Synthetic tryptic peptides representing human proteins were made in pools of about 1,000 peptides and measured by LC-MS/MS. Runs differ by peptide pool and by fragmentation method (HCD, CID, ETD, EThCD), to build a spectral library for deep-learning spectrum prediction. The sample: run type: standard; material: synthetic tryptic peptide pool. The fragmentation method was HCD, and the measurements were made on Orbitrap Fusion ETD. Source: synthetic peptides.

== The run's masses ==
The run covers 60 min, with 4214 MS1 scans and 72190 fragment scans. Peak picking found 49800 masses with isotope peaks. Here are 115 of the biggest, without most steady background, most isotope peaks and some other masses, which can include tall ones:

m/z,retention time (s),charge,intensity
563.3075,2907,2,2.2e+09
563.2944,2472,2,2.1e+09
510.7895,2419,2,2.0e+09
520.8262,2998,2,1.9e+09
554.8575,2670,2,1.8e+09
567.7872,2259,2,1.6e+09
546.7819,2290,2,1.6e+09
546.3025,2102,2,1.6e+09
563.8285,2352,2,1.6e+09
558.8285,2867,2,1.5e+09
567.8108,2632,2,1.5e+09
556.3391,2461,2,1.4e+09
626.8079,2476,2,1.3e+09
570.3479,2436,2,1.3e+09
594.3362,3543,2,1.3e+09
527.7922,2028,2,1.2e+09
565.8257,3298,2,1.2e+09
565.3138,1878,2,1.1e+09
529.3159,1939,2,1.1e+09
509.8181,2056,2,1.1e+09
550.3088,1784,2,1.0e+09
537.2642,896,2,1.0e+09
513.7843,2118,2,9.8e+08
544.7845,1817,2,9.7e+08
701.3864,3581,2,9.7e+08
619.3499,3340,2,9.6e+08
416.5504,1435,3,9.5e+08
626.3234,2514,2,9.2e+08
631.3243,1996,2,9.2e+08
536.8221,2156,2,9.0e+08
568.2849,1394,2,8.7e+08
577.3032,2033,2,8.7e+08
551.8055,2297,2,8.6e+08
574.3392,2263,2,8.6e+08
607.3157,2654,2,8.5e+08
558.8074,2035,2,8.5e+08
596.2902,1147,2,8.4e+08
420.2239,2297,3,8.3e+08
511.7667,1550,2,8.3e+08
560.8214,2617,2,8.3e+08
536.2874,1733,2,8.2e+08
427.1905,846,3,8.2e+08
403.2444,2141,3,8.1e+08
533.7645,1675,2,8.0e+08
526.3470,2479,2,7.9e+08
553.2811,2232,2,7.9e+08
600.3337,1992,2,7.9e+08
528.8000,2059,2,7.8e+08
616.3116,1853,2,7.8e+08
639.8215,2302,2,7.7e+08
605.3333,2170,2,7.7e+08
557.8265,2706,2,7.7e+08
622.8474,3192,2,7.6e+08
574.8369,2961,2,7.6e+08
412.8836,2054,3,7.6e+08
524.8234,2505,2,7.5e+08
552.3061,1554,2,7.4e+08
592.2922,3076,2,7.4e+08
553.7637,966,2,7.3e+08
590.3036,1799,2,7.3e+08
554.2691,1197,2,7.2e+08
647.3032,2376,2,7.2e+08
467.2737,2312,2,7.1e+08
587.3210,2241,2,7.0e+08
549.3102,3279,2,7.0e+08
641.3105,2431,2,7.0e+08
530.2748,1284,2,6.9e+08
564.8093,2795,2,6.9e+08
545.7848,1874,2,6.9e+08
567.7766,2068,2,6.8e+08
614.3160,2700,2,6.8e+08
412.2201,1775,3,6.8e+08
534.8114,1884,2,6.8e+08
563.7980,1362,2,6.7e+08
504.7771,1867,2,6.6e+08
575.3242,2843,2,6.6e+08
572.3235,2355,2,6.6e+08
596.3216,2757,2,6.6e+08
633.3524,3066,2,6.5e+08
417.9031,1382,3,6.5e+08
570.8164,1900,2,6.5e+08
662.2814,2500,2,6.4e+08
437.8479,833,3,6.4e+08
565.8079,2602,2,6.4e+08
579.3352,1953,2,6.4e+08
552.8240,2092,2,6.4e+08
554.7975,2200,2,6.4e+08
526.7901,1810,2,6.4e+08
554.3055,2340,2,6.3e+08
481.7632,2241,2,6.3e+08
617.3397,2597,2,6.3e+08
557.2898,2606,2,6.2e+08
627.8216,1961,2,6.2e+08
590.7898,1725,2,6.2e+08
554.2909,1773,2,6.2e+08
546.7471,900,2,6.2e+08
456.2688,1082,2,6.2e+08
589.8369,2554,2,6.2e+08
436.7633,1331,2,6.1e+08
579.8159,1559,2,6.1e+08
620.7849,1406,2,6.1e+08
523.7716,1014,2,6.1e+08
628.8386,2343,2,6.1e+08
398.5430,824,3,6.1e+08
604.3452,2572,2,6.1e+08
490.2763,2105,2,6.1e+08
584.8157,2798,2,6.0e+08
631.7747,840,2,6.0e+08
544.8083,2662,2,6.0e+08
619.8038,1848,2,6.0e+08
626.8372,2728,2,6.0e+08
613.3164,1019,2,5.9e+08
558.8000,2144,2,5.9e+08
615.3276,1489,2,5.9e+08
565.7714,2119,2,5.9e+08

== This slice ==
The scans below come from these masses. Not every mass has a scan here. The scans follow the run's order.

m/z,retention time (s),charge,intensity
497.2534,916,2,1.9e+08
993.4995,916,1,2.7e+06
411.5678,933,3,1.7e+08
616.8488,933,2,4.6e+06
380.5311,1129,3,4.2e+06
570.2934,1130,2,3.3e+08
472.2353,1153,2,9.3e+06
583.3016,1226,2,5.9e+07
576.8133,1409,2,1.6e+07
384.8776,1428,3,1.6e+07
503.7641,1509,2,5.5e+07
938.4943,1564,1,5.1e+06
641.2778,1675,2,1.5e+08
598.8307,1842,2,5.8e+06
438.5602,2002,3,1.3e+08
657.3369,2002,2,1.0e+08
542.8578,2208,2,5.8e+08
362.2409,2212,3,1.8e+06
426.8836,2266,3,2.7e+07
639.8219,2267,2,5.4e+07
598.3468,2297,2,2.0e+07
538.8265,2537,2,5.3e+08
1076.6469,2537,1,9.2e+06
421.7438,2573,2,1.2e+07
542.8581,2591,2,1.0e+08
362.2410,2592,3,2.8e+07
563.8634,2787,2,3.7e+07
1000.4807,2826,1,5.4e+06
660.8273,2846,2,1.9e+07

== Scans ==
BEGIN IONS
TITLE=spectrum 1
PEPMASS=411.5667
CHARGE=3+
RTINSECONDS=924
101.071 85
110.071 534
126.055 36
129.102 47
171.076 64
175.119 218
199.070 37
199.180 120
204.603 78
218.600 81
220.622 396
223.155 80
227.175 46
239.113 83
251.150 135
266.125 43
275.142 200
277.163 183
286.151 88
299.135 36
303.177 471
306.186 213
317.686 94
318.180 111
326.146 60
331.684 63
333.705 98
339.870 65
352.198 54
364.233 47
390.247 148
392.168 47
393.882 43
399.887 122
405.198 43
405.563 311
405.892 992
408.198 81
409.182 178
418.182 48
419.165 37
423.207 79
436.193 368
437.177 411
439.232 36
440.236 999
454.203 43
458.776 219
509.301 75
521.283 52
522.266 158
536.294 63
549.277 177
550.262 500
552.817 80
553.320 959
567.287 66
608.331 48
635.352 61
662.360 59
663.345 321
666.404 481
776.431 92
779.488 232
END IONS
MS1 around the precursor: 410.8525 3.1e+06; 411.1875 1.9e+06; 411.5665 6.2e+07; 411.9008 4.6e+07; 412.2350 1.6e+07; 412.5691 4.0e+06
Proposed sequence: QSTHLILHQR, 0.99
Fragment annotation:
440.236 y3
405.892 parent-NH3 3+
553.320 y4
110.071 H immonium
550.262 b5-NH3
666.404 y5
303.177 y2
437.177 b4-NH3
220.622 y3 2+
436.193 b4-H2O
663.345 b6-NH3
405.563 parent-H2O 3+
779.488 y6
458.776 y7 2+
175.119 y1
306.186 y7 3+
275.142 b5-H2O 2+
277.163 y4 2+
549.277 b5-H2O
390.247 y6 2+
251.150 int HL
199.180 int LI-CO
333.705 y5 2+
776.431 b7-NH3
286.151 y2-NH3
101.071 a1
239.113 int TH
218.600 b4-H2O 2+
223.155 int HL-CO
552.817 y9 2+
423.207 y3-NH3
509.301 y8 2+
567.287 b5
339.870 y8 3+
536.294 y4-NH3
331.684 b6-H2O 2+
326.146 int STH
662.360 b6-H2O
352.198 int THL
364.233 int HLI
227.175 int LI
454.203 b4
266.125 int HQ
199.070 b2-NH3
299.135 b3-H2O
439.232 int STHL

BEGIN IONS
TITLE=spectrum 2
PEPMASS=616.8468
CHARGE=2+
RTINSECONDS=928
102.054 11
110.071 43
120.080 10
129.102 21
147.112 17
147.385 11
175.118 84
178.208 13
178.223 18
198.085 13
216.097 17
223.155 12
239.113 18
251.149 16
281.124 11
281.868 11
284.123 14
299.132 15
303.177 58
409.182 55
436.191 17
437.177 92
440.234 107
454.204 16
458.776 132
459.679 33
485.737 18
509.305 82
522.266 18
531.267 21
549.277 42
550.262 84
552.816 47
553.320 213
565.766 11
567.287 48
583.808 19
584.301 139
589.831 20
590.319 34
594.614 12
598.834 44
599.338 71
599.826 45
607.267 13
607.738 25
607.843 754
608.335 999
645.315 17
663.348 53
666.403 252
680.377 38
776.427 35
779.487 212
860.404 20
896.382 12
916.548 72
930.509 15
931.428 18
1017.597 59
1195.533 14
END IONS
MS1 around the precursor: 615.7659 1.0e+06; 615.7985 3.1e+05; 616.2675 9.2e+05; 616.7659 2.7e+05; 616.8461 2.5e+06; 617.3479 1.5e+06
Same neutral mass as scan 1, at another charge and at about the same time. Recurring here: scan 1's y2, y3, y4, y5, y6, y7 2+, y8 2+ and y9 2+.
Proposed sequence: QSTHLILHQR, 0.99
Fragment annotation:
608.335 parent-NH3 2+
607.843 parent-H2O 2+
666.403 y5
553.320 y4
779.487 y6
458.776 y7 2+
440.234 y3
437.177 b4-NH3
550.262 b5-NH3
175.118 y1
509.305 y8 2+
916.548 y7
1017.597 y8
303.177 y2
663.348 b6-NH3
567.287 b5
552.816 y9 2+
110.071 H immonium
549.277 b5-H2O
680.377 b6
776.427 b7-NH3
239.113 int TH
216.097 b2
436.191 b4-H2O
454.204 b4
251.149 int HL
299.132 b3-H2O
930.509 b8
198.085 b2-H2O
223.155 int HL-CO

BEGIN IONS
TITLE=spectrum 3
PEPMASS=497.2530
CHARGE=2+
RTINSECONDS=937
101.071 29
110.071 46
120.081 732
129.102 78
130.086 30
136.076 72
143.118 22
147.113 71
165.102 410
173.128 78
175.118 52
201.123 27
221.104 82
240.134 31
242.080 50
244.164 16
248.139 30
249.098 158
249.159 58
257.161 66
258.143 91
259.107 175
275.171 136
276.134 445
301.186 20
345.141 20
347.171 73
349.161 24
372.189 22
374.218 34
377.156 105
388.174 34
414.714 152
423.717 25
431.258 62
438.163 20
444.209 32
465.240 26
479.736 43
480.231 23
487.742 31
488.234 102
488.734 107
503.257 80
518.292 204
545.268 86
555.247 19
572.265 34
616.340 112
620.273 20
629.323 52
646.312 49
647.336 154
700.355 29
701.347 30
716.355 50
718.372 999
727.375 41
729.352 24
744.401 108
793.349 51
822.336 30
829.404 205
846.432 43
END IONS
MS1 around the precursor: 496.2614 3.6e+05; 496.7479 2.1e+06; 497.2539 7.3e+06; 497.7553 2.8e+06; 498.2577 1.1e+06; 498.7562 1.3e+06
Proposed sequence: FQAESGVQK, 0.99
Fragment annotation:
718.372 y7
120.081 F immonium
276.134 b2
518.292 y5
259.107 b2-NH3
647.336 y6
414.714 y8-H2O 2+
275.171 y2
488.734 parent-NH3 2+
258.143 y2-NH3
129.102 y1-H2O
347.171 b3
147.113 y1
257.161 y2-H2O
431.258 y4
629.323 y6-H2O
846.432 y8
130.086 y1-NH3
248.139 a2
101.071 Q immonium
700.355 y7-H2O
423.717 y8 2+
372.189 int SGVQ
620.273 b6
345.141 int AESG

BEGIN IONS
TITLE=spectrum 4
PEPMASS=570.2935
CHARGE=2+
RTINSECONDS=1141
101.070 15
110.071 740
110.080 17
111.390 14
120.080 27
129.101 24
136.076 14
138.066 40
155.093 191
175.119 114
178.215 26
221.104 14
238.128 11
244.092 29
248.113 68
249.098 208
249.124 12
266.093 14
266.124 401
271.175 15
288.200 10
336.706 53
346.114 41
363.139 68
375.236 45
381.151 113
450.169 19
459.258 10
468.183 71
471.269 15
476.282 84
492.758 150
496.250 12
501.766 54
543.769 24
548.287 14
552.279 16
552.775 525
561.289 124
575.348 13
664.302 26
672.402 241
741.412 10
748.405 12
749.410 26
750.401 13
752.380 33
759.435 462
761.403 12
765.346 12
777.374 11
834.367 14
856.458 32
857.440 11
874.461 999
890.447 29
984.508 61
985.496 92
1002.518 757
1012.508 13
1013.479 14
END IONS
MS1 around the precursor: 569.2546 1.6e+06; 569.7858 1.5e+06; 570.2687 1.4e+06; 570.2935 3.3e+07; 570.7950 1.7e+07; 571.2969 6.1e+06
Proposed sequence: HQDSPVTSLR, 0.99
Fragment annotation:
874.461 y8
1002.518 y9
110.071 H immonium
759.435 y7
266.124 b2
672.402 y6
249.098 b2-NH3
492.758 y9-H2O 2+
561.289 parent-H2O 2+
175.119 y1
381.151 b3
985.496 y9-NH3
476.282 y4
468.183 b4
248.113 b2-H2O
363.139 b3-H2O
984.508 y9-H2O
501.766 y9 2+
336.706 y6 2+
375.236 y3
856.458 y8-H2O
244.092 int QD
664.302 b6
450.169 b4-H2O
271.175 y2-NH3
101.070 Q immonium
834.367 b8-H2O
575.348 y5
765.346 b7
857.440 y8-NH3
238.128 a2
459.258 y4-NH3
288.200 y2

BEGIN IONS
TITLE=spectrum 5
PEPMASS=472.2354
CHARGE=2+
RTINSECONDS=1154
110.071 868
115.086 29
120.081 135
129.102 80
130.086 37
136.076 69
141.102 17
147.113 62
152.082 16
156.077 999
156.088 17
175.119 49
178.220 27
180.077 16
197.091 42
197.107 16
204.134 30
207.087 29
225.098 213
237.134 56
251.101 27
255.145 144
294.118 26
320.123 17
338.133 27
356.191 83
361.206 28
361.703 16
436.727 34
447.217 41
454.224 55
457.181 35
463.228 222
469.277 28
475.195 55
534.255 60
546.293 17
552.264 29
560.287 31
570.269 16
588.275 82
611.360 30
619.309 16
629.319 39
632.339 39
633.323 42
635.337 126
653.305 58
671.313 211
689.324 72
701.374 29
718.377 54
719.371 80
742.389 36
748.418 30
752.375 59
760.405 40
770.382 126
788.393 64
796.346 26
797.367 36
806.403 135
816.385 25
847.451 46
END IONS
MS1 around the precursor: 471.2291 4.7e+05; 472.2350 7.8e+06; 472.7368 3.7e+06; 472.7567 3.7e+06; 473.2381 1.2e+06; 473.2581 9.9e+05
Proposed sequence: HSSYLTVH, 0.99
Fragment annotation:
156.077 y1
110.071 H immonium
463.228 parent-H2O 2+
225.098 b2
671.313 b6-H2O
255.145 y2
806.403 y7
770.382 b7-H2O
356.191 y3
588.275 b5
719.371 y6
689.324 b6
136.076 Y immonium
788.393 b7
237.134 y2-H2O
475.195 b4
760.405 a7
632.339 y5
457.181 b4-H2O
560.287 a5
207.087 b2-H2O
469.277 y4
251.101 int SY
338.133 int SSY
294.118 b3-H2O
320.123 int SSY-H2O
570.269 b5-H2O

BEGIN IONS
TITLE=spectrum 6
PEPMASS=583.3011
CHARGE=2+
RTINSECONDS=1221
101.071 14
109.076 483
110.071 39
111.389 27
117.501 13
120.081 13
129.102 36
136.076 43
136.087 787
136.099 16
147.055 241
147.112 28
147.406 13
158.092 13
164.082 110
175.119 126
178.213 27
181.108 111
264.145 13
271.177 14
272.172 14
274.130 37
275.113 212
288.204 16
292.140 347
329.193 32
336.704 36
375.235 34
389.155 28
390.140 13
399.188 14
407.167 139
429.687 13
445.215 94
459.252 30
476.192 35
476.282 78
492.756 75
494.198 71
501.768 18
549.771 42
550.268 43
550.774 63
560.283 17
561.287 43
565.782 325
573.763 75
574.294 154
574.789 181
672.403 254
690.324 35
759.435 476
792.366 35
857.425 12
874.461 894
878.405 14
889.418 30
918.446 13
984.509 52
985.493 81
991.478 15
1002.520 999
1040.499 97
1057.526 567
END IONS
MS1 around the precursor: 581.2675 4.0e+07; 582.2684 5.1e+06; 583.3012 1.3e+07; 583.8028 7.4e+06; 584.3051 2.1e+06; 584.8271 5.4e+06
Compared with scan 4, the neutral mass is about 26.02 Da heavier. The peaks in common include that scan's y3, y4, y6, y6 2+, y7, y8, y9 and y9 2+. Moved by the same mass: that scan's b2 to 292.140, b3 to 407.167, b4 to 494.198, b6 to 690.324.
Proposed sequence: [Delta:H(2)C(2)]-HQDSPVTSLR, 0.80 / anything else, 0.20
Fragment annotation:
1002.520 y9
874.461 y8
136.087 a1
759.435 y7
292.140 b2
672.403 y6
275.113 b2-NH3
574.789 parent-NH3 2+
574.294 parent-H2O 2+
407.167 b3
175.119 y1
164.082 b1
985.493 y9-NH3
476.282 y4
492.756 y9-H2O 2+
494.198 b4
984.509 y9-H2O
110.071 H immonium
274.130 b2-H2O
336.704 y6 2+
690.324 b6
476.192 b4-H2O
375.235 y3
459.252 y4-NH3
389.155 b3-H2O
501.768 y9 2+
288.204 y2
991.478 b9
271.177 y2-NH3
399.188 int DSPV
878.405 b8
101.071 Q immonium
390.140 b3-NH3
264.145 a2
158.092 y1-NH3

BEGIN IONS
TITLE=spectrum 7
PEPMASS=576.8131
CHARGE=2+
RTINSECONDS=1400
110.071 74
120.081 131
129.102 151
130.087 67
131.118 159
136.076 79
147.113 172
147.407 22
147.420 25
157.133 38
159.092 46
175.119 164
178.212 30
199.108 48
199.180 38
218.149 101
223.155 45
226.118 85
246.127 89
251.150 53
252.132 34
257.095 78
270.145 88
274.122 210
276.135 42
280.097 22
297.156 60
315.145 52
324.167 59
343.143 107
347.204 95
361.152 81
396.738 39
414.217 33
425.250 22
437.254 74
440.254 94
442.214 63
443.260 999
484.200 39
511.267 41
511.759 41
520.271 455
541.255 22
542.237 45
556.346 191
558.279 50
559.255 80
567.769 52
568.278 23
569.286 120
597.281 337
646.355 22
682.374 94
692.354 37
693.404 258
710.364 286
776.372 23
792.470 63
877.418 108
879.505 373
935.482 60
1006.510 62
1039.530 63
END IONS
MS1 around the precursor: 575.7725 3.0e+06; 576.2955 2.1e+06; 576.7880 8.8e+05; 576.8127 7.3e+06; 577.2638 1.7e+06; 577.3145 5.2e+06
Proposed sequence: LC[Carbamidomethyl]SVHIPQAK, 0.99
Fragment annotation:
443.260 y4
520.271 y9 2+
879.505 y8
597.281 b5
710.364 b6
693.404 y6
274.122 b2
556.346 y5
147.113 y1
129.102 y1-H2O
569.286 a5
343.143 b3-H2O
218.149 y2
347.204 y6 2+
440.254 y8 2+
682.374 a6
246.127 a2
226.118 int PQ
361.152 b3
110.071 H immonium
437.254 int SVHI
130.087 y1-NH3
792.470 y7
442.214 b4-H2O
1039.530 y9
1006.510 b9
935.482 b8
297.156 int PQA
324.167 int SVH
251.150 int HI
223.155 int HI-CO
511.759 y9-NH3 2+
511.267 y9-H2O 2+
396.738 y7 2+
484.200 int C[Carbamidomethyl]SVH
692.354 b6-H2O
425.250 y4-H2O

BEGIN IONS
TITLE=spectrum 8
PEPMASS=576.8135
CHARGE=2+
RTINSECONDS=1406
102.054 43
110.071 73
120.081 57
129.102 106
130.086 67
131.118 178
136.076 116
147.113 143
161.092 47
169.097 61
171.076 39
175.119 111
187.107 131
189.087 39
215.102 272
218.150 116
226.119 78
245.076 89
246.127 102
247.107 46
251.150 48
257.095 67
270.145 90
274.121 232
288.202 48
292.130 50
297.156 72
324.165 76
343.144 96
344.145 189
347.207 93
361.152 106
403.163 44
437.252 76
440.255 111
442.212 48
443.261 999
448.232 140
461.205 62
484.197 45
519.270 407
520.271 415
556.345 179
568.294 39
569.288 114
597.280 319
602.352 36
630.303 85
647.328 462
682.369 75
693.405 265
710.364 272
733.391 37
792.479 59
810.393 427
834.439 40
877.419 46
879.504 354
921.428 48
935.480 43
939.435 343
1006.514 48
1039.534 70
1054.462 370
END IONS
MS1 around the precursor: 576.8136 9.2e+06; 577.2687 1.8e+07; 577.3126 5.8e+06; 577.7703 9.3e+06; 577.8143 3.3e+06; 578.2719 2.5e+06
The same precursor as scan 7 and at about the same time. Shared peaks include scan 7's y5, y6, y6 2+, y7, y8, y8 2+, y9 and y9 2+.
Proposed sequence: LC[Carbamidomethyl]SVHIPQAK, 0.99
Fragment annotation:
443.261 y4
520.271 y9 2+
879.504 y8
597.280 b5
710.364 b6
693.405 y6
274.121 b2
556.345 y5
147.113 y1
187.107 int SV
218.150 y2
569.288 a5
440.255 y8 2+
129.102 y1-H2O
361.152 b3
246.127 a2
343.144 b3-H2O
347.207 y6 2+
226.119 int PQ
437.252 int SVHI
324.165 int SVH
682.369 a6
110.071 H immonium
297.156 int PQA
1039.534 y9
130.086 y1-NH3
169.097 int SV-H2O
792.479 y7
442.212 b4-H2O
1006.514 b9
251.150 int HI
484.197 int C[Carbamidomethyl]SVH
935.480 b8
568.294 parent-NH3 2+

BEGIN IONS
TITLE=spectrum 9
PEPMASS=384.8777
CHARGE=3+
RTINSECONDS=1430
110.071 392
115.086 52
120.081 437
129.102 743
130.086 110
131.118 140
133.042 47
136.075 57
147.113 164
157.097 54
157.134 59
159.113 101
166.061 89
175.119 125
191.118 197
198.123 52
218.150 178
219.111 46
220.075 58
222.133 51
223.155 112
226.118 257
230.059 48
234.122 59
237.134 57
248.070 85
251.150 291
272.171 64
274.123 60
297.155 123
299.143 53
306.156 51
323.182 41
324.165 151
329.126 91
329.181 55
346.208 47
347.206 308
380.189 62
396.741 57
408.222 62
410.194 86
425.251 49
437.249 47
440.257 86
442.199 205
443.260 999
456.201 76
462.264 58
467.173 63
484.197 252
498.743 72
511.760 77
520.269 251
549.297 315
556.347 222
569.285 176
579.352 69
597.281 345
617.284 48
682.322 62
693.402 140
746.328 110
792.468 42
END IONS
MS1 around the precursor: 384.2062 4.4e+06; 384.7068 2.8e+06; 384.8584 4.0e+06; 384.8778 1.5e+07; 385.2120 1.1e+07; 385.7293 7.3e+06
Same neutral mass as scan 7, in a different charge state. The peaks in common include scan 7's y4, y5, y6, y6 2+, y7, y7 2+, y8 2+ and y9 2+.
Proposed sequence: LC[Carbamidomethyl]SVHIPQAK, 0.99
Fragment annotation:
443.260 y4
129.102 y1-H2O
110.071 H immonium
597.281 b5
347.206 y6 2+
251.150 int HI
226.118 int PQ
484.197 int C[Carbamidomethyl]SVH
520.269 y9 2+
556.347 y5
218.150 y2
569.285 a5
147.113 y1
324.165 int SVH
693.402 y6
297.155 int PQA
223.155 int HI-CO
130.086 y1-NH3
440.257 y8 2+
248.070 int C[Carbamidomethyl]S
511.760 y9-NH3 2+
274.123 b2
220.075 int C[Carbamidomethyl]S-CO
237.134 int VH
396.741 y7 2+
329.181 y3-NH3
299.143 b5 2+
198.123 int PQ-CO
222.133 y4 2+
306.156 int SVH-H2O
425.251 y4-H2O
230.059 int C[Carbamidomethyl]S-H2O
346.208 y3
133.042 C(cam) immonium
437.249 int SVHI
792.468 y7

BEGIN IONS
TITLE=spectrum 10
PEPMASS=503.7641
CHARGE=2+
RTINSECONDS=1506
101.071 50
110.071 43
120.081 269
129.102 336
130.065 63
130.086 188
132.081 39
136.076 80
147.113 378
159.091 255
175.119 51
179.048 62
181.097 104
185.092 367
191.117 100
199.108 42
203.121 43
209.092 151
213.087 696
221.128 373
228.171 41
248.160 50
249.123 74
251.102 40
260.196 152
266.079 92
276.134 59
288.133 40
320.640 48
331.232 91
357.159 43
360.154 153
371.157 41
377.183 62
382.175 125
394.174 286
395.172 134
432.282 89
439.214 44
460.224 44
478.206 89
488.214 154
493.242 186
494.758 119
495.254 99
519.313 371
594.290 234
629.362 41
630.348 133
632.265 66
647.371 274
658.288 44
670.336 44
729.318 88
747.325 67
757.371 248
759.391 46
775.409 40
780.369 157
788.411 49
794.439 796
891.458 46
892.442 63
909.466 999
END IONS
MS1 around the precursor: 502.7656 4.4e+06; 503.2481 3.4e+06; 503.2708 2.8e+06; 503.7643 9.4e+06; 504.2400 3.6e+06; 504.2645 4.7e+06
Proposed sequence: PDFQSTALK, 0.99
Fragment annotation:
909.466 y8
794.439 y7
213.087 b2
147.113 y1
519.313 y5
185.092 a2
129.102 y1-H2O
647.371 y6
120.081 F immonium
130.086 y1-NH3
488.214 b4
360.154 b3
260.196 y2
630.348 y6-NH3
494.758 parent-H2O 2+
495.254 parent-NH3 2+
331.232 y3
432.282 y4
729.318 b7-H2O
747.325 b7
892.442 y8-NH3
276.134 int FQ
101.071 Q immonium
891.458 y8-H2O
658.288 b6-H2O
460.224 a4
629.362 y6-H2O

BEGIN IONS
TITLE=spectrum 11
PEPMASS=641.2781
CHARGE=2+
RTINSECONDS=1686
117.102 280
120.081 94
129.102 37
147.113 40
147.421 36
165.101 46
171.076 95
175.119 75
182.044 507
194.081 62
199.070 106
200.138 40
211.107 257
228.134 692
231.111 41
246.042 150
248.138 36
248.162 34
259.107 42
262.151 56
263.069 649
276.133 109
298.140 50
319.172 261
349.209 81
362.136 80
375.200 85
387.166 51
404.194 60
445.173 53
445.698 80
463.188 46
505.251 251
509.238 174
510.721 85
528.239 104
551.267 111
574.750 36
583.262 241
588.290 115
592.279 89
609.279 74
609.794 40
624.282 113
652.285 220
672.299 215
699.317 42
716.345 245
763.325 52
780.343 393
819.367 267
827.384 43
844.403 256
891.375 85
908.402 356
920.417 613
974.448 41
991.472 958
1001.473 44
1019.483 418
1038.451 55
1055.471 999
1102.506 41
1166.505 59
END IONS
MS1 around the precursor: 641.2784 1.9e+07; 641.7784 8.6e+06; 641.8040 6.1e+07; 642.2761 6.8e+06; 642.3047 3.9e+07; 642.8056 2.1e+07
Proposed sequence: DM[Oxidation]VTFYC[Carbamidomethyl]TTK, 0.99
Fragment annotation:
263.069 b2
920.417 y7
1019.483 y8
819.367 y6
672.299 y5
509.238 y4
199.070 b2-CH4SO
120.081 F immonium
349.209 y3
362.136 b3
609.279 parent-CH4SO 2+
445.173 b4-H2O
298.140 b3-CH4SO
463.188 b4
1001.473 y8-H2O
1102.506 y9-CH4SO
147.113 y1
129.102 y1-H2O
248.162 y2
Looks chimeric with: VQFQQM[Oxidation]WGSR [z=2] - y1 175.119, b2 228.134, y2 262.151, y3 319.172, b3 375.200, y4 505.251, y5 652.285, y6 780.343, y7 908.402, y8 1055.471

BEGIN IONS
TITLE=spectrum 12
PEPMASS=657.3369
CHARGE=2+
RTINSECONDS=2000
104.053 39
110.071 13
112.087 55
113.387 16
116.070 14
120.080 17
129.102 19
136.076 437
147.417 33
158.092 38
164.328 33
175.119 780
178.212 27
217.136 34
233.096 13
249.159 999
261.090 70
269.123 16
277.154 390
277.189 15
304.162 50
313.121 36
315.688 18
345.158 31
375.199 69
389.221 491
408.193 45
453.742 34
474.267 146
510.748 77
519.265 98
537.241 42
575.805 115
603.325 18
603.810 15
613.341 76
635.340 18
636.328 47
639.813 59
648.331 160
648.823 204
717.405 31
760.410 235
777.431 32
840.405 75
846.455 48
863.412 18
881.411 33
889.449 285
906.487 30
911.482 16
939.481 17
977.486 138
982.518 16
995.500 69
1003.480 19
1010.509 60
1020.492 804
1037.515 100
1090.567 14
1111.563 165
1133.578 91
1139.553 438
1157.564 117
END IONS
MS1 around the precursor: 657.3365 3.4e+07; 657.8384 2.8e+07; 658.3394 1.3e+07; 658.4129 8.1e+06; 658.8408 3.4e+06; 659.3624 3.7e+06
Proposed sequence: YIMEFRVAER, 0.99
Fragment annotation:
249.159 a2
1020.492 y8-NH3
175.119 y1
389.221 y6 2+
1139.553 b9
136.076 Y immonium
277.154 b2
889.449 y7-NH3
760.410 y6-NH3
648.823 parent-NH3 2+
1111.563 a9
648.331 parent-H2O 2+
474.267 y4
575.805 y9 2+
1037.515 y8
519.265 y8 2+
1133.578 y9-NH3
510.748 y8-NH3 2+
613.341 y5-NH3
840.405 b6
261.090 int ME
375.199 y3
1010.509 b8
112.087 R-NH3 immonium
304.162 y2
408.193 b3
537.241 b4
104.053 M immonium
158.092 y1-NH3
453.742 y7 2+
777.431 y6
906.487 y7
315.688 y5 2+
120.080 F immonium
939.481 b7
911.482 a7
982.518 a8
233.096 int ME-CO

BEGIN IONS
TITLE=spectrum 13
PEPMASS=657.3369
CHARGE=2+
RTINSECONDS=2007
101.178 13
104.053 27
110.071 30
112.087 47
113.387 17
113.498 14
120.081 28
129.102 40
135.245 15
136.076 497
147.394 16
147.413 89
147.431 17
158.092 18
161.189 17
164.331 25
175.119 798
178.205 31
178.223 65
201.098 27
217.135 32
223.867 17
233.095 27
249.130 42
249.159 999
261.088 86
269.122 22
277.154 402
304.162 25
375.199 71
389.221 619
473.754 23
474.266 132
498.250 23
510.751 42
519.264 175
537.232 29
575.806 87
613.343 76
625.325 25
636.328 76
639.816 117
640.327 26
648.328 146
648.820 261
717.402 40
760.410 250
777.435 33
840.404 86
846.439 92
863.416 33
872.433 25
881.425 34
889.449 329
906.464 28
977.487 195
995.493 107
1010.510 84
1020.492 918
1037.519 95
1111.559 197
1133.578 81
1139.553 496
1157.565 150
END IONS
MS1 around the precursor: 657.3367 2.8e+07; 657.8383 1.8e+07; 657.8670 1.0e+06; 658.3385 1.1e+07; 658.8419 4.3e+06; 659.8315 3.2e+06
Same precursor as scan 12 and at about the same time. Shared peaks include that scan's y2, y3, y4, y6, y6 2+, y8, y8 2+ and y9 2+.
Proposed sequence: YIMEFRVAER, 0.99
Fragment annotation:
249.159 a2
1020.492 y8-NH3
175.119 y1
389.221 y6 2+
136.076 Y immonium
1139.553 b9
277.154 b2
889.449 y7-NH3
648.820 parent-NH3 2+
760.410 y6-NH3
1111.559 a9
519.264 y8 2+
648.328 parent-H2O 2+
474.266 y4
1037.519 y8
575.806 y9 2+
261.088 int ME
840.404 b6
1010.510 b8
1133.578 y9-NH3
613.343 y5-NH3
375.199 y3
112.087 R-NH3 immonium
510.751 y8-NH3 2+
777.435 y6
537.232 b4
120.081 F immonium
104.053 M immonium
233.095 int ME-CO
304.162 y2
158.092 y1-NH3

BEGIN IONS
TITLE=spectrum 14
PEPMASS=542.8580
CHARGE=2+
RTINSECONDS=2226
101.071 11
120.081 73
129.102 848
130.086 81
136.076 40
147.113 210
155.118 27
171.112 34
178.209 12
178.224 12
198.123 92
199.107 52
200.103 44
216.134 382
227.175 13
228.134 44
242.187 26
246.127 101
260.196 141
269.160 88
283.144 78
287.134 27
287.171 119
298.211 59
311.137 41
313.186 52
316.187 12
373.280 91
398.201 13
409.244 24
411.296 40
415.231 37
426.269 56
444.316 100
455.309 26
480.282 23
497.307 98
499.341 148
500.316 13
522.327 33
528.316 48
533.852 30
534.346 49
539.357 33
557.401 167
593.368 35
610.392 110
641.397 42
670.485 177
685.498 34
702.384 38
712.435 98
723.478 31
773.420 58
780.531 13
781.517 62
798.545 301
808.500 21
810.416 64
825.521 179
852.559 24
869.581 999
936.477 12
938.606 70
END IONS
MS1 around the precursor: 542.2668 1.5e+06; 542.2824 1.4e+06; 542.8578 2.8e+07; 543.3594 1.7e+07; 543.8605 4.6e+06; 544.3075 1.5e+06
Proposed sequence: SKAQILALLK, 0.99
Fragment annotation:
869.581 y8
129.102 y1-H2O
216.134 b2
798.545 y7
147.113 y1
825.521 b8
670.485 y6
557.401 y5
499.341 y9 2+
260.196 y2
287.171 b3
444.316 y4
712.435 b7
198.123 b2-H2O
373.280 y3
269.160 b3-H2O
130.086 y1-NH3
938.606 b9
781.517 y7-NH3
298.211 int ILA
426.269 int AQIL
313.186 int AQI
199.107 b2-NH3
534.346 parent-NH3 2+
528.316 b5
200.103 int AQ
641.397 b6
411.296 int ILAL
415.231 b4
533.852 parent-H2O 2+
242.187 y2-H2O
852.559 y8-NH3
500.316 a5
398.201 b4-NH3
227.175 int IL
101.071 Q immonium

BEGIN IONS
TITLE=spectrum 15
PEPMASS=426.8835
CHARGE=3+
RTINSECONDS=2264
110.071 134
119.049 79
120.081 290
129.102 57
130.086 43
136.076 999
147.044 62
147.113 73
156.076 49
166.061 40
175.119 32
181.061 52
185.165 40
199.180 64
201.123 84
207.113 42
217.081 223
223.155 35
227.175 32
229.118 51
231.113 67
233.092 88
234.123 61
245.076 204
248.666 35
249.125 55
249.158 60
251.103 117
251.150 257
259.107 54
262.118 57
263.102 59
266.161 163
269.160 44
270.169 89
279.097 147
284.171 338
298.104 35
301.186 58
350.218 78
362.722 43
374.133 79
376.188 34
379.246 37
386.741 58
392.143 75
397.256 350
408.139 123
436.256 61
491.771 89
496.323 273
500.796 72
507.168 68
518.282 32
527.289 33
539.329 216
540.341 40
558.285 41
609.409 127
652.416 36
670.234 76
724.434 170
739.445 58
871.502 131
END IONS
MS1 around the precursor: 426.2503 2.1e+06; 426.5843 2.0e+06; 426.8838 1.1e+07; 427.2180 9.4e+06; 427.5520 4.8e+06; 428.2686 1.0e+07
Proposed sequence: YDEFDLVLHK, 0.99
Fragment annotation:
136.076 Y immonium
397.256 y3
284.171 y2
120.081 F immonium
496.323 y4
251.150 int LH
217.081 int DE-CO
245.076 int DE
724.434 y6
266.161 y2-H2O
279.097 b2
110.071 H immonium
871.502 y7
609.409 y5
408.139 b3
251.103 a2
491.771 y8-H2O 2+
201.123 int DL-CO
374.133 int DEF-H2O
350.218 int VLH
670.234 b5
392.143 int DEF
147.113 y1
507.168 int DEFD
436.256 y7 2+
263.102 int FD
129.102 y1-H2O
229.118 int DL
362.722 y6 2+
130.086 y1-NH3
558.285 y9 2+
379.246 y3-H2O
248.666 y4 2+
223.155 int LH-CO
376.188 int FDL

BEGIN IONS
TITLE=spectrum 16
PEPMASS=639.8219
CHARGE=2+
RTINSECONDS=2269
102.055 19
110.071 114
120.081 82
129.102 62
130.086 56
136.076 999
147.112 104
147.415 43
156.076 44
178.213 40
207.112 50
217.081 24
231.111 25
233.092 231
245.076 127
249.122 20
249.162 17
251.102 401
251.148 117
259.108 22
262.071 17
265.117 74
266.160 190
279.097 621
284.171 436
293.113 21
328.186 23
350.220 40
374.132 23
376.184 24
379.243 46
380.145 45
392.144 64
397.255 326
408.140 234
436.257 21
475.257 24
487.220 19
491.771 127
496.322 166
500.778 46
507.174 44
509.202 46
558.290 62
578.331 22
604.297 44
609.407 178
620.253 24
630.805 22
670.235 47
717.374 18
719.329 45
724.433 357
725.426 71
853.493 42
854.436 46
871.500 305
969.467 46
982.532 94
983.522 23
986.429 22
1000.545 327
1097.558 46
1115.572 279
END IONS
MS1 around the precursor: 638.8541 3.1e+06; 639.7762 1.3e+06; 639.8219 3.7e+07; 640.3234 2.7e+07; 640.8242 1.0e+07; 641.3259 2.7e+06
The same neutral mass as scan 15, at another charge and at about the same time. The peaks in common include scan 15's y2, y3, y4, y5, y6, y7, y7 2+ and y9 2+.
Proposed sequence: YDEFDLVLHK, 0.99
Fragment annotation:
136.076 Y immonium
279.097 b2
284.171 y2
251.102 a2
724.433 y6
1000.545 y8
397.255 y3
871.500 y7
1115.572 y9
408.140 b3
266.160 y2-H2O
609.407 y5
496.322 y4
491.771 y8-H2O 2+
245.076 int DE
251.148 int LH
110.071 H immonium
147.112 y1
982.532 y8-H2O
120.081 F immonium
725.426 y6 isotope
392.144 int DEF
558.290 y9 2+
129.102 y1-H2O
130.086 y1-NH3
670.235 b5
379.243 y3-H2O
500.778 y8 2+
1097.558 y9-H2O
380.145 a3
507.174 int DEFD
853.493 y7-H2O
350.220 int VLH
376.184 int FDL
475.257 int FDLV
217.081 int DE-CO
983.522 y8-NH3
374.132 int DEF-H2O
328.186 int DLV
436.257 y7 2+
102.055 E immonium

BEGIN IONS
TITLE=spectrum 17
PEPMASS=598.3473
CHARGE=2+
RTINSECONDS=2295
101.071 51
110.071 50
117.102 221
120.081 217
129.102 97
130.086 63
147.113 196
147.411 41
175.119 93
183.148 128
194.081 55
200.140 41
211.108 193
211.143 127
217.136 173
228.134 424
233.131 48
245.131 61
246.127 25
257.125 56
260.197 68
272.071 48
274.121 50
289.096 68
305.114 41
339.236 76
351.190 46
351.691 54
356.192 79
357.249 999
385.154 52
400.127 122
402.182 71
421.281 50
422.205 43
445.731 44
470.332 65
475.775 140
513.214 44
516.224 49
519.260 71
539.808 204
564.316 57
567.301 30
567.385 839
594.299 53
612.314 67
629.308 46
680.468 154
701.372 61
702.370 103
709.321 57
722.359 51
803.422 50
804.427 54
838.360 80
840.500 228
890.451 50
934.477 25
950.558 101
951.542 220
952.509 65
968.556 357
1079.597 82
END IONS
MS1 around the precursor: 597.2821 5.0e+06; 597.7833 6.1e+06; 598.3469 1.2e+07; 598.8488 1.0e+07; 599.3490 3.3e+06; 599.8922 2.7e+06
Proposed sequence: VQQC[Carbamidomethyl]IPLPLK, 0.99
Fragment annotation:
357.249 y3
567.385 y5
228.134 b2
968.556 y8
840.500 y7
147.113 y1
211.108 b2-NH3
680.468 y6
183.148 int IP-CO
211.143 int IP
129.102 y1-H2O
1079.597 y9-NH3
356.192 b3
339.236 y3-H2O
402.182 int QC[Carbamidomethyl]I
289.096 int QC[Carbamidomethyl]
260.197 y2
470.332 y4
130.086 y1-NH3
257.125 int QQ
101.071 Q immonium
421.281 int IPLP
274.121 int C[Carbamidomethyl]I
516.224 b4
629.308 b5
200.140 a2
246.127 int C[Carbamidomethyl]I-CO

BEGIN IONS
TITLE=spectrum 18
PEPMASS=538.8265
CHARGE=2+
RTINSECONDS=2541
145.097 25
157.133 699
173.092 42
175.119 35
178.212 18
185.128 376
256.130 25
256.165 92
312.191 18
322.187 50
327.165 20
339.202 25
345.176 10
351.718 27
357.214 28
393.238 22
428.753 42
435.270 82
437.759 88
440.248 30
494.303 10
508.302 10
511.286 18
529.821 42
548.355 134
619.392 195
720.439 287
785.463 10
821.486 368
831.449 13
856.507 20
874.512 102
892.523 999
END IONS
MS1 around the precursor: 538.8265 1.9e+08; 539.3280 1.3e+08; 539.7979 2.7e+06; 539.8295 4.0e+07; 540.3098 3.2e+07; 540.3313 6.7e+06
Proposed sequence: AIATTALIFR, 0.99
Fragment annotation:
892.523 y8
157.133 a2
185.128 b2
821.486 y7
720.439 y6
619.392 y5
548.355 y4
874.512 y8-H2O
256.165 b3
437.759 y8-H2O 2+
435.270 y3
322.187 y2
529.821 parent-H2O 2+
173.092 int AT
175.119 y1
440.248 b5-H2O
357.214 b4
351.718 y6-H2O 2+
145.097 int AT-CO
339.202 b4-H2O
511.286 b6-H2O
494.303 y9-H2O 2+
345.176 int ATTA

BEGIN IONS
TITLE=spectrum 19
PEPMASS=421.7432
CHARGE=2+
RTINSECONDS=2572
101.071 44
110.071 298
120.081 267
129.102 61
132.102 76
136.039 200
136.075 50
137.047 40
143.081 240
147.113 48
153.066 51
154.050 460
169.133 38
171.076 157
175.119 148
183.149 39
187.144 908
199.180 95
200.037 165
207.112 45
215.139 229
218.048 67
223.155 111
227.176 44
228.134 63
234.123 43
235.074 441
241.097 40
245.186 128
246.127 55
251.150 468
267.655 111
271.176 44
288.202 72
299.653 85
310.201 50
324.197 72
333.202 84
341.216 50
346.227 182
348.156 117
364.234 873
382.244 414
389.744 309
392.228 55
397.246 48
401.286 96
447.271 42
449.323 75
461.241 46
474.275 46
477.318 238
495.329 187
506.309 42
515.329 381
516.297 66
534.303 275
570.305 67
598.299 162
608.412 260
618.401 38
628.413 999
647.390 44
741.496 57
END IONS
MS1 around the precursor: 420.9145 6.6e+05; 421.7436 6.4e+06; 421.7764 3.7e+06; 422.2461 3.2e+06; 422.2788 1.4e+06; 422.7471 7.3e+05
Proposed sequence: SM[Oxidation]ILHLL, 0.98
Fragment annotation:
364.234 y3-H2O
235.074 b2
382.244 y3
389.744 parent-CH4SO 2+
110.071 H immonium
534.303 b5-CH4SO
608.412 y5
477.318 y4-H2O
495.329 y4
598.299 b5
171.076 b2-CH4SO
245.186 y2
348.156 b3
299.653 b5 2+
132.102 y1
570.305 a5
397.246 b4-CH4SO
461.241 b4
227.176 y2-H2O
647.390 b6-CH4SO

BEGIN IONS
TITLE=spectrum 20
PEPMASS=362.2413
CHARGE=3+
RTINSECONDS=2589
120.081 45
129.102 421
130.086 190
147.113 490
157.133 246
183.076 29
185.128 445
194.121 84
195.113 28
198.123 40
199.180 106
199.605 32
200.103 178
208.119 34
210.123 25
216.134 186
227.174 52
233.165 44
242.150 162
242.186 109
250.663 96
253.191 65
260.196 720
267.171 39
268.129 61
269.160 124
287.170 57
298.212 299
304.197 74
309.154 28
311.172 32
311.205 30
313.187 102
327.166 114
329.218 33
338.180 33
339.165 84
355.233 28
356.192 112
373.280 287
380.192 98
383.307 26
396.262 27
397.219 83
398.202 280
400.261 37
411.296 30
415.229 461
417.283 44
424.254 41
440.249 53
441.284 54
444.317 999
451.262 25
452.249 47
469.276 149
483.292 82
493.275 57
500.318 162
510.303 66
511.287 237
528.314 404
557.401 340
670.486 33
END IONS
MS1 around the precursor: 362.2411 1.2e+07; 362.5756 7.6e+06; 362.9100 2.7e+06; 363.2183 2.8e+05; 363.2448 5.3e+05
Same neutral mass as scan 14, at another charge, but 6 min later. The peaks in common include that scan's b4, b5, y1, y2, y3, y4, y5 and y6.
Proposed sequence: SKAQILALLK, 0.99
Fragment annotation:
444.317 y4
260.196 y2
147.113 y1
415.229 b4
185.128 int LA
129.102 y1-H2O
528.314 b5
557.401 y5
298.212 int ILA
373.280 y3
398.202 b4-NH3
157.133 int LA-CO
511.287 b5-NH3
130.086 y1-NH3
216.134 b2
200.103 int AQ
500.318 a5
242.150 int QI
269.160 b3-H2O
242.186 y2-H2O
199.180 int IL-CO
313.187 int AQI
397.219 b4-H2O
510.303 b5-H2O
287.170 b3
441.284 int KAQI
227.174 int IL
198.123 b2-H2O
208.119 b4 2+
670.486 y6
199.605 b4-NH3 2+
411.296 int ILAL
355.233 int QIL

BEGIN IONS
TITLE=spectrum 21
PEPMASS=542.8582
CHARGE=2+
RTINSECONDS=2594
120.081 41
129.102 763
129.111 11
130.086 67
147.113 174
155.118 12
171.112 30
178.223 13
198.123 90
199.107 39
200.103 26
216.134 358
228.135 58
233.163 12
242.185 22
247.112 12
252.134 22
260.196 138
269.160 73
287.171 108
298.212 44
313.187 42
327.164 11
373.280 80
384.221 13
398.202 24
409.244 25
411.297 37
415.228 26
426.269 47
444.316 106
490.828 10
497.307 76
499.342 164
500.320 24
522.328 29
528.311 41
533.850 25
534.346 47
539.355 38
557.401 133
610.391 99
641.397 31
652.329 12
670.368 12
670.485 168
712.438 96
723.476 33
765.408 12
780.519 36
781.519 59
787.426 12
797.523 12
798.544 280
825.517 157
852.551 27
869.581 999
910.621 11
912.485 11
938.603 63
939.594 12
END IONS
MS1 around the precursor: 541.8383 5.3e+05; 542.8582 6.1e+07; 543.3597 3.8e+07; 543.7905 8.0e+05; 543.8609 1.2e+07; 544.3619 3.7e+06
The same neutral mass as scan 20, at another charge and at about the same time. The peaks in common include scan 20's b4, b5, y1, y2, y3, y4, y5 and y6.
Proposed sequence: SKAQILALLK, 0.99
Fragment annotation:
869.581 y8
129.102 y1-H2O
216.134 b2
798.544 y7
147.113 y1
670.485 y6
499.342 y9 2+
825.517 b8
260.196 y2
557.401 y5
287.171 b3
444.316 y4
712.438 b7
198.123 b2-H2O
373.280 y3
269.160 b3-H2O
130.086 y1-NH3
938.603 b9
781.519 y7-NH3
426.269 int AQIL
534.346 parent-NH3 2+
298.212 int ILA
313.187 int AQI
528.311 b5
199.107 b2-NH3
411.297 int ILAL
641.397 b6
852.551 y8-NH3
415.228 b4
200.103 int AQ
533.850 parent-H2O 2+
398.202 b4-NH3
500.320 a5
242.185 y2-H2O
939.594 b9 isotope
797.523 a8
490.828 y9-NH3 2+

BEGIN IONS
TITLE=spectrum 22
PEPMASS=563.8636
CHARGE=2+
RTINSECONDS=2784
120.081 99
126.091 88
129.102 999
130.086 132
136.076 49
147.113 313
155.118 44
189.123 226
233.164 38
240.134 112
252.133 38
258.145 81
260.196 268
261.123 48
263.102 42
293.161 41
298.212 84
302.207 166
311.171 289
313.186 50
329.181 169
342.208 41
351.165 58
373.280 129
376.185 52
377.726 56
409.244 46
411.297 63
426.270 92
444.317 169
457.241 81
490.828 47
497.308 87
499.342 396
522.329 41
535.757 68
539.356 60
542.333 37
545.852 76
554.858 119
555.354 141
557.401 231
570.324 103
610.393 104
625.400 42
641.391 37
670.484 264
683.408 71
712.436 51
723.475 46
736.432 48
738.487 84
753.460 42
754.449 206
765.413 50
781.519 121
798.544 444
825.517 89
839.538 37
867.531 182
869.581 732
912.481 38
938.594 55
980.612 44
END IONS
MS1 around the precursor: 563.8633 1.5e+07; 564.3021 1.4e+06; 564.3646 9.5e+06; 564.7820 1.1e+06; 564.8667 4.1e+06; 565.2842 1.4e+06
Against scan 20, the neutral mass is about 42.01 Da heavier. Shared peaks include scan 20's y1, y2, y3, y4, y5 and y6. Shifted by that mass: that scan's b2 to 258.145, b3 to 329.181, b4 to 457.241, b5 to 570.324.
Proposed sequence: [Acetyl]-SKAQILALLK, 0.85 / anything else, 0.15
Fragment annotation:
129.102 y1-H2O
869.581 y8
798.544 y7
499.342 y9 2+
147.113 y1
311.171 b3-H2O
260.196 y2
670.484 y6
557.401 y5
754.449 b7
867.531 b8
444.317 y4
329.181 b3
555.354 parent-NH3 2+
130.086 y1-NH3
373.280 y3
781.519 y7-NH3
554.858 parent-H2O 2+
240.134 b2-H2O
570.324 b5
426.270 int AQIL
298.212 int ILA
258.145 b2
457.241 b4
683.408 b6
411.297 int ILAL
377.726 b7 2+
313.186 int AQI
736.432 b7-H2O
980.612 b9
342.208 b6 2+
542.333 a5
839.538 a8

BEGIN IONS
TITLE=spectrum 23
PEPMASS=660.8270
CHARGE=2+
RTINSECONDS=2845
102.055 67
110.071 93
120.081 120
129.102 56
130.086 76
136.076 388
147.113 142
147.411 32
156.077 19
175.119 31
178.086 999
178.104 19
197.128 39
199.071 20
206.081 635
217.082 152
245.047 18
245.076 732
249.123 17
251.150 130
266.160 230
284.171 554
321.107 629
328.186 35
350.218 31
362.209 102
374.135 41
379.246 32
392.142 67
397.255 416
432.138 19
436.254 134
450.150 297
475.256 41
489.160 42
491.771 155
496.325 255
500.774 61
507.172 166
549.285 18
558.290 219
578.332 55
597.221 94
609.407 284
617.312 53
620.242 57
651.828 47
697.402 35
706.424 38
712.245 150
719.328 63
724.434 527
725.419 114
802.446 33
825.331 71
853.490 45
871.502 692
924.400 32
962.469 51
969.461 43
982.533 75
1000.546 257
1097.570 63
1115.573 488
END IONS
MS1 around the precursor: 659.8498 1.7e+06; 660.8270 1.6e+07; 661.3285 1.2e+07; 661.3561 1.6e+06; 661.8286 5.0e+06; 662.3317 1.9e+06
Compared with scan 16, the neutral mass is about 42.01 Da heavier. Shared peaks include scan 16's y5, y6, y7, y7 2+, y8, y8 2+, y9 and y9 2+. Moved by the same mass: that scan's b2 to 321.107, b3 to 450.150, b5 to 712.245.
Proposed sequence: [Acetyl]-YDEFDLVLHK, 0.85 / anything else, 0.15
Fragment annotation:
178.086 a1
245.076 int DE
871.502 y7
206.081 b1
321.107 b2
284.171 y2
724.434 y6
1115.573 y9
397.255 y3
136.076 Y immonium
450.150 b3
609.407 y5
1000.546 y8
496.325 y4
266.160 y2-H2O
558.290 y9 2+
507.172 int DEFD
491.771 y8-H2O 2+
217.082 int DE-CO
712.245 b5
147.113 y1
436.254 y7 2+
251.150 int LH
120.081 F immonium
597.221 b4
110.071 H immonium
130.086 y1-NH3
982.533 y8-H2O
825.331 b6
392.142 int DEF
102.055 E immonium
1097.570 y9-H2O
500.774 y8 2+
129.102 y1-H2O
853.490 y7-H2O
475.256 int FDLV
374.135 int DEF-H2O
706.424 y6-H2O
328.186 int DLV
924.400 b7
379.246 y3-H2O
350.218 int VLH
432.138 b3-H2O
549.285 y9-H2O 2+

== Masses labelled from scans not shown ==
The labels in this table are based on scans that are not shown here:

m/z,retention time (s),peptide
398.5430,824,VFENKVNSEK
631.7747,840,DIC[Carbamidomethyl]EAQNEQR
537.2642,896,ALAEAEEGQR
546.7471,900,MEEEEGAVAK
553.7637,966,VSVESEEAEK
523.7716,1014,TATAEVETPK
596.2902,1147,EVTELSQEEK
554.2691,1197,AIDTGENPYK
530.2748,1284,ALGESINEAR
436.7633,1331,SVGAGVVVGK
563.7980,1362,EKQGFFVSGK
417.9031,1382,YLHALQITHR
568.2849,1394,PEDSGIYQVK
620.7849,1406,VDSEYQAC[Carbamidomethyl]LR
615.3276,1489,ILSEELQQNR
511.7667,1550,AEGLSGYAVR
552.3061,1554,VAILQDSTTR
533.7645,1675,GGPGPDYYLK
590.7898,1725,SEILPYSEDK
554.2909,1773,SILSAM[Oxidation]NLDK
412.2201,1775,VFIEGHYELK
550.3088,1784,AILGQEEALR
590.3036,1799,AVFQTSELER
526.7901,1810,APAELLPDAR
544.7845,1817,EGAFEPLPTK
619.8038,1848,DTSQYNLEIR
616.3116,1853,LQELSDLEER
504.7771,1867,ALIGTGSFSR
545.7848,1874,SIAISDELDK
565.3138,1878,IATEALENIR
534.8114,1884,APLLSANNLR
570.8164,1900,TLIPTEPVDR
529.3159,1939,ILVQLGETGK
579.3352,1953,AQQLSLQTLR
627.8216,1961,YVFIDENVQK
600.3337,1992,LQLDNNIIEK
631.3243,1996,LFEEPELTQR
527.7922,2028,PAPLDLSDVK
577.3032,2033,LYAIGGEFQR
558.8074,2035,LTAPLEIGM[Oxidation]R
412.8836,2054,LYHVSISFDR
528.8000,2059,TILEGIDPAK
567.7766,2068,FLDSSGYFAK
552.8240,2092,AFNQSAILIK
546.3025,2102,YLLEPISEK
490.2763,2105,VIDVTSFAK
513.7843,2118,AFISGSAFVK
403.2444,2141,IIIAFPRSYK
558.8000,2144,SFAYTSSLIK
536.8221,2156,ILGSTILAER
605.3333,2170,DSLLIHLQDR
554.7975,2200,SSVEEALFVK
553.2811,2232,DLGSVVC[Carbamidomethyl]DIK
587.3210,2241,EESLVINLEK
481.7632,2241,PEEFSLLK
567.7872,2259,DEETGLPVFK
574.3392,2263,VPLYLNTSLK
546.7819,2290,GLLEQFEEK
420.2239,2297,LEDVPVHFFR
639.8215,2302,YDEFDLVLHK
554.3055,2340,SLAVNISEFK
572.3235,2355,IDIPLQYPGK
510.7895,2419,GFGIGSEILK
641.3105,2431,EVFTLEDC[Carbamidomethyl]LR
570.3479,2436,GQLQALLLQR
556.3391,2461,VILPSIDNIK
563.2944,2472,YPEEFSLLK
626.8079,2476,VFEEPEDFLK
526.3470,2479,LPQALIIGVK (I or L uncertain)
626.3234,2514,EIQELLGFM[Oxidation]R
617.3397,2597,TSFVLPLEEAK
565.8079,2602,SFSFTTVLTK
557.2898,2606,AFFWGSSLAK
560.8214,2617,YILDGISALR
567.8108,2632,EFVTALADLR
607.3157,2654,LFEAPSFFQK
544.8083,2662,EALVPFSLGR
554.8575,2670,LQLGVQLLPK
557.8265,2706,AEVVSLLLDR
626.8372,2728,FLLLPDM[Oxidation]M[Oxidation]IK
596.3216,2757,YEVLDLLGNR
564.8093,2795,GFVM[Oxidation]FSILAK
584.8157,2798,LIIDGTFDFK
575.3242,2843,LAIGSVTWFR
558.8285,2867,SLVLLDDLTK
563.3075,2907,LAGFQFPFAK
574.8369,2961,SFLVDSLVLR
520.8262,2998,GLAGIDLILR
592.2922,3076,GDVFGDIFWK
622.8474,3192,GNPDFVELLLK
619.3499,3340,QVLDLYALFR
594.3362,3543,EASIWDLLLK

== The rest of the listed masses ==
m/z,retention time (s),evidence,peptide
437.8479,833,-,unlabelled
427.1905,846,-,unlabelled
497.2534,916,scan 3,FQAESGVQK
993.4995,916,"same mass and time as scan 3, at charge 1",FQAESGVQK
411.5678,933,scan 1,QSTHLILHQR
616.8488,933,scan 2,QSTHLILHQR
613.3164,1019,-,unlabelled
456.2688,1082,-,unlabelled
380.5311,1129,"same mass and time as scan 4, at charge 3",HQDSPVTSLR
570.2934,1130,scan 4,HQDSPVTSLR
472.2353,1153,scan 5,HSSYLTVH
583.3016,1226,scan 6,[Delta:H(2)C(2)]-HQDSPVTSLR (uncertain)
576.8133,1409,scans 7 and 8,LC[Carbamidomethyl]SVHIPQAK
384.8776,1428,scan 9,LC[Carbamidomethyl]SVHIPQAK
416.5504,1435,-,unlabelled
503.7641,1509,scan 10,PDFQSTALK
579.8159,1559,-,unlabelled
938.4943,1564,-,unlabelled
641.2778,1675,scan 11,DM[Oxidation]VTFYC[Carbamidomethyl]TTK
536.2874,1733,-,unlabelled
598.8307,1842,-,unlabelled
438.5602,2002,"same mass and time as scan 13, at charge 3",YIMEFRVAER
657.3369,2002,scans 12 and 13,YIMEFRVAER
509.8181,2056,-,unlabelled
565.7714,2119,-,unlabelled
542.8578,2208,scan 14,SKAQILALLK
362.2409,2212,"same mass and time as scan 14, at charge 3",SKAQILALLK
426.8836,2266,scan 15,YDEFDLVLHK
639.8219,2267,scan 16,YDEFDLVLHK
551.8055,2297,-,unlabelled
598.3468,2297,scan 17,VQQC[Carbamidomethyl]IPLPLK
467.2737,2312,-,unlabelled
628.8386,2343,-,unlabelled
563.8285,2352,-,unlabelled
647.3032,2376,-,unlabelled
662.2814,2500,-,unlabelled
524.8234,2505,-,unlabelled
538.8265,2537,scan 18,AIATTALIFR
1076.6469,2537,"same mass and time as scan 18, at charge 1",AIATTALIFR
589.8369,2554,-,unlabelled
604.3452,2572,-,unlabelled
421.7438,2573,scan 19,SM[Oxidation]ILHLL
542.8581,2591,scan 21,SKAQILALLK
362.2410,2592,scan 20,SKAQILALLK
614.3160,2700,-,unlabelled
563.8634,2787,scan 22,[Acetyl]-SKAQILALLK
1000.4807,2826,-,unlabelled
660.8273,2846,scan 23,[Acetyl]-YDEFDLVLHK
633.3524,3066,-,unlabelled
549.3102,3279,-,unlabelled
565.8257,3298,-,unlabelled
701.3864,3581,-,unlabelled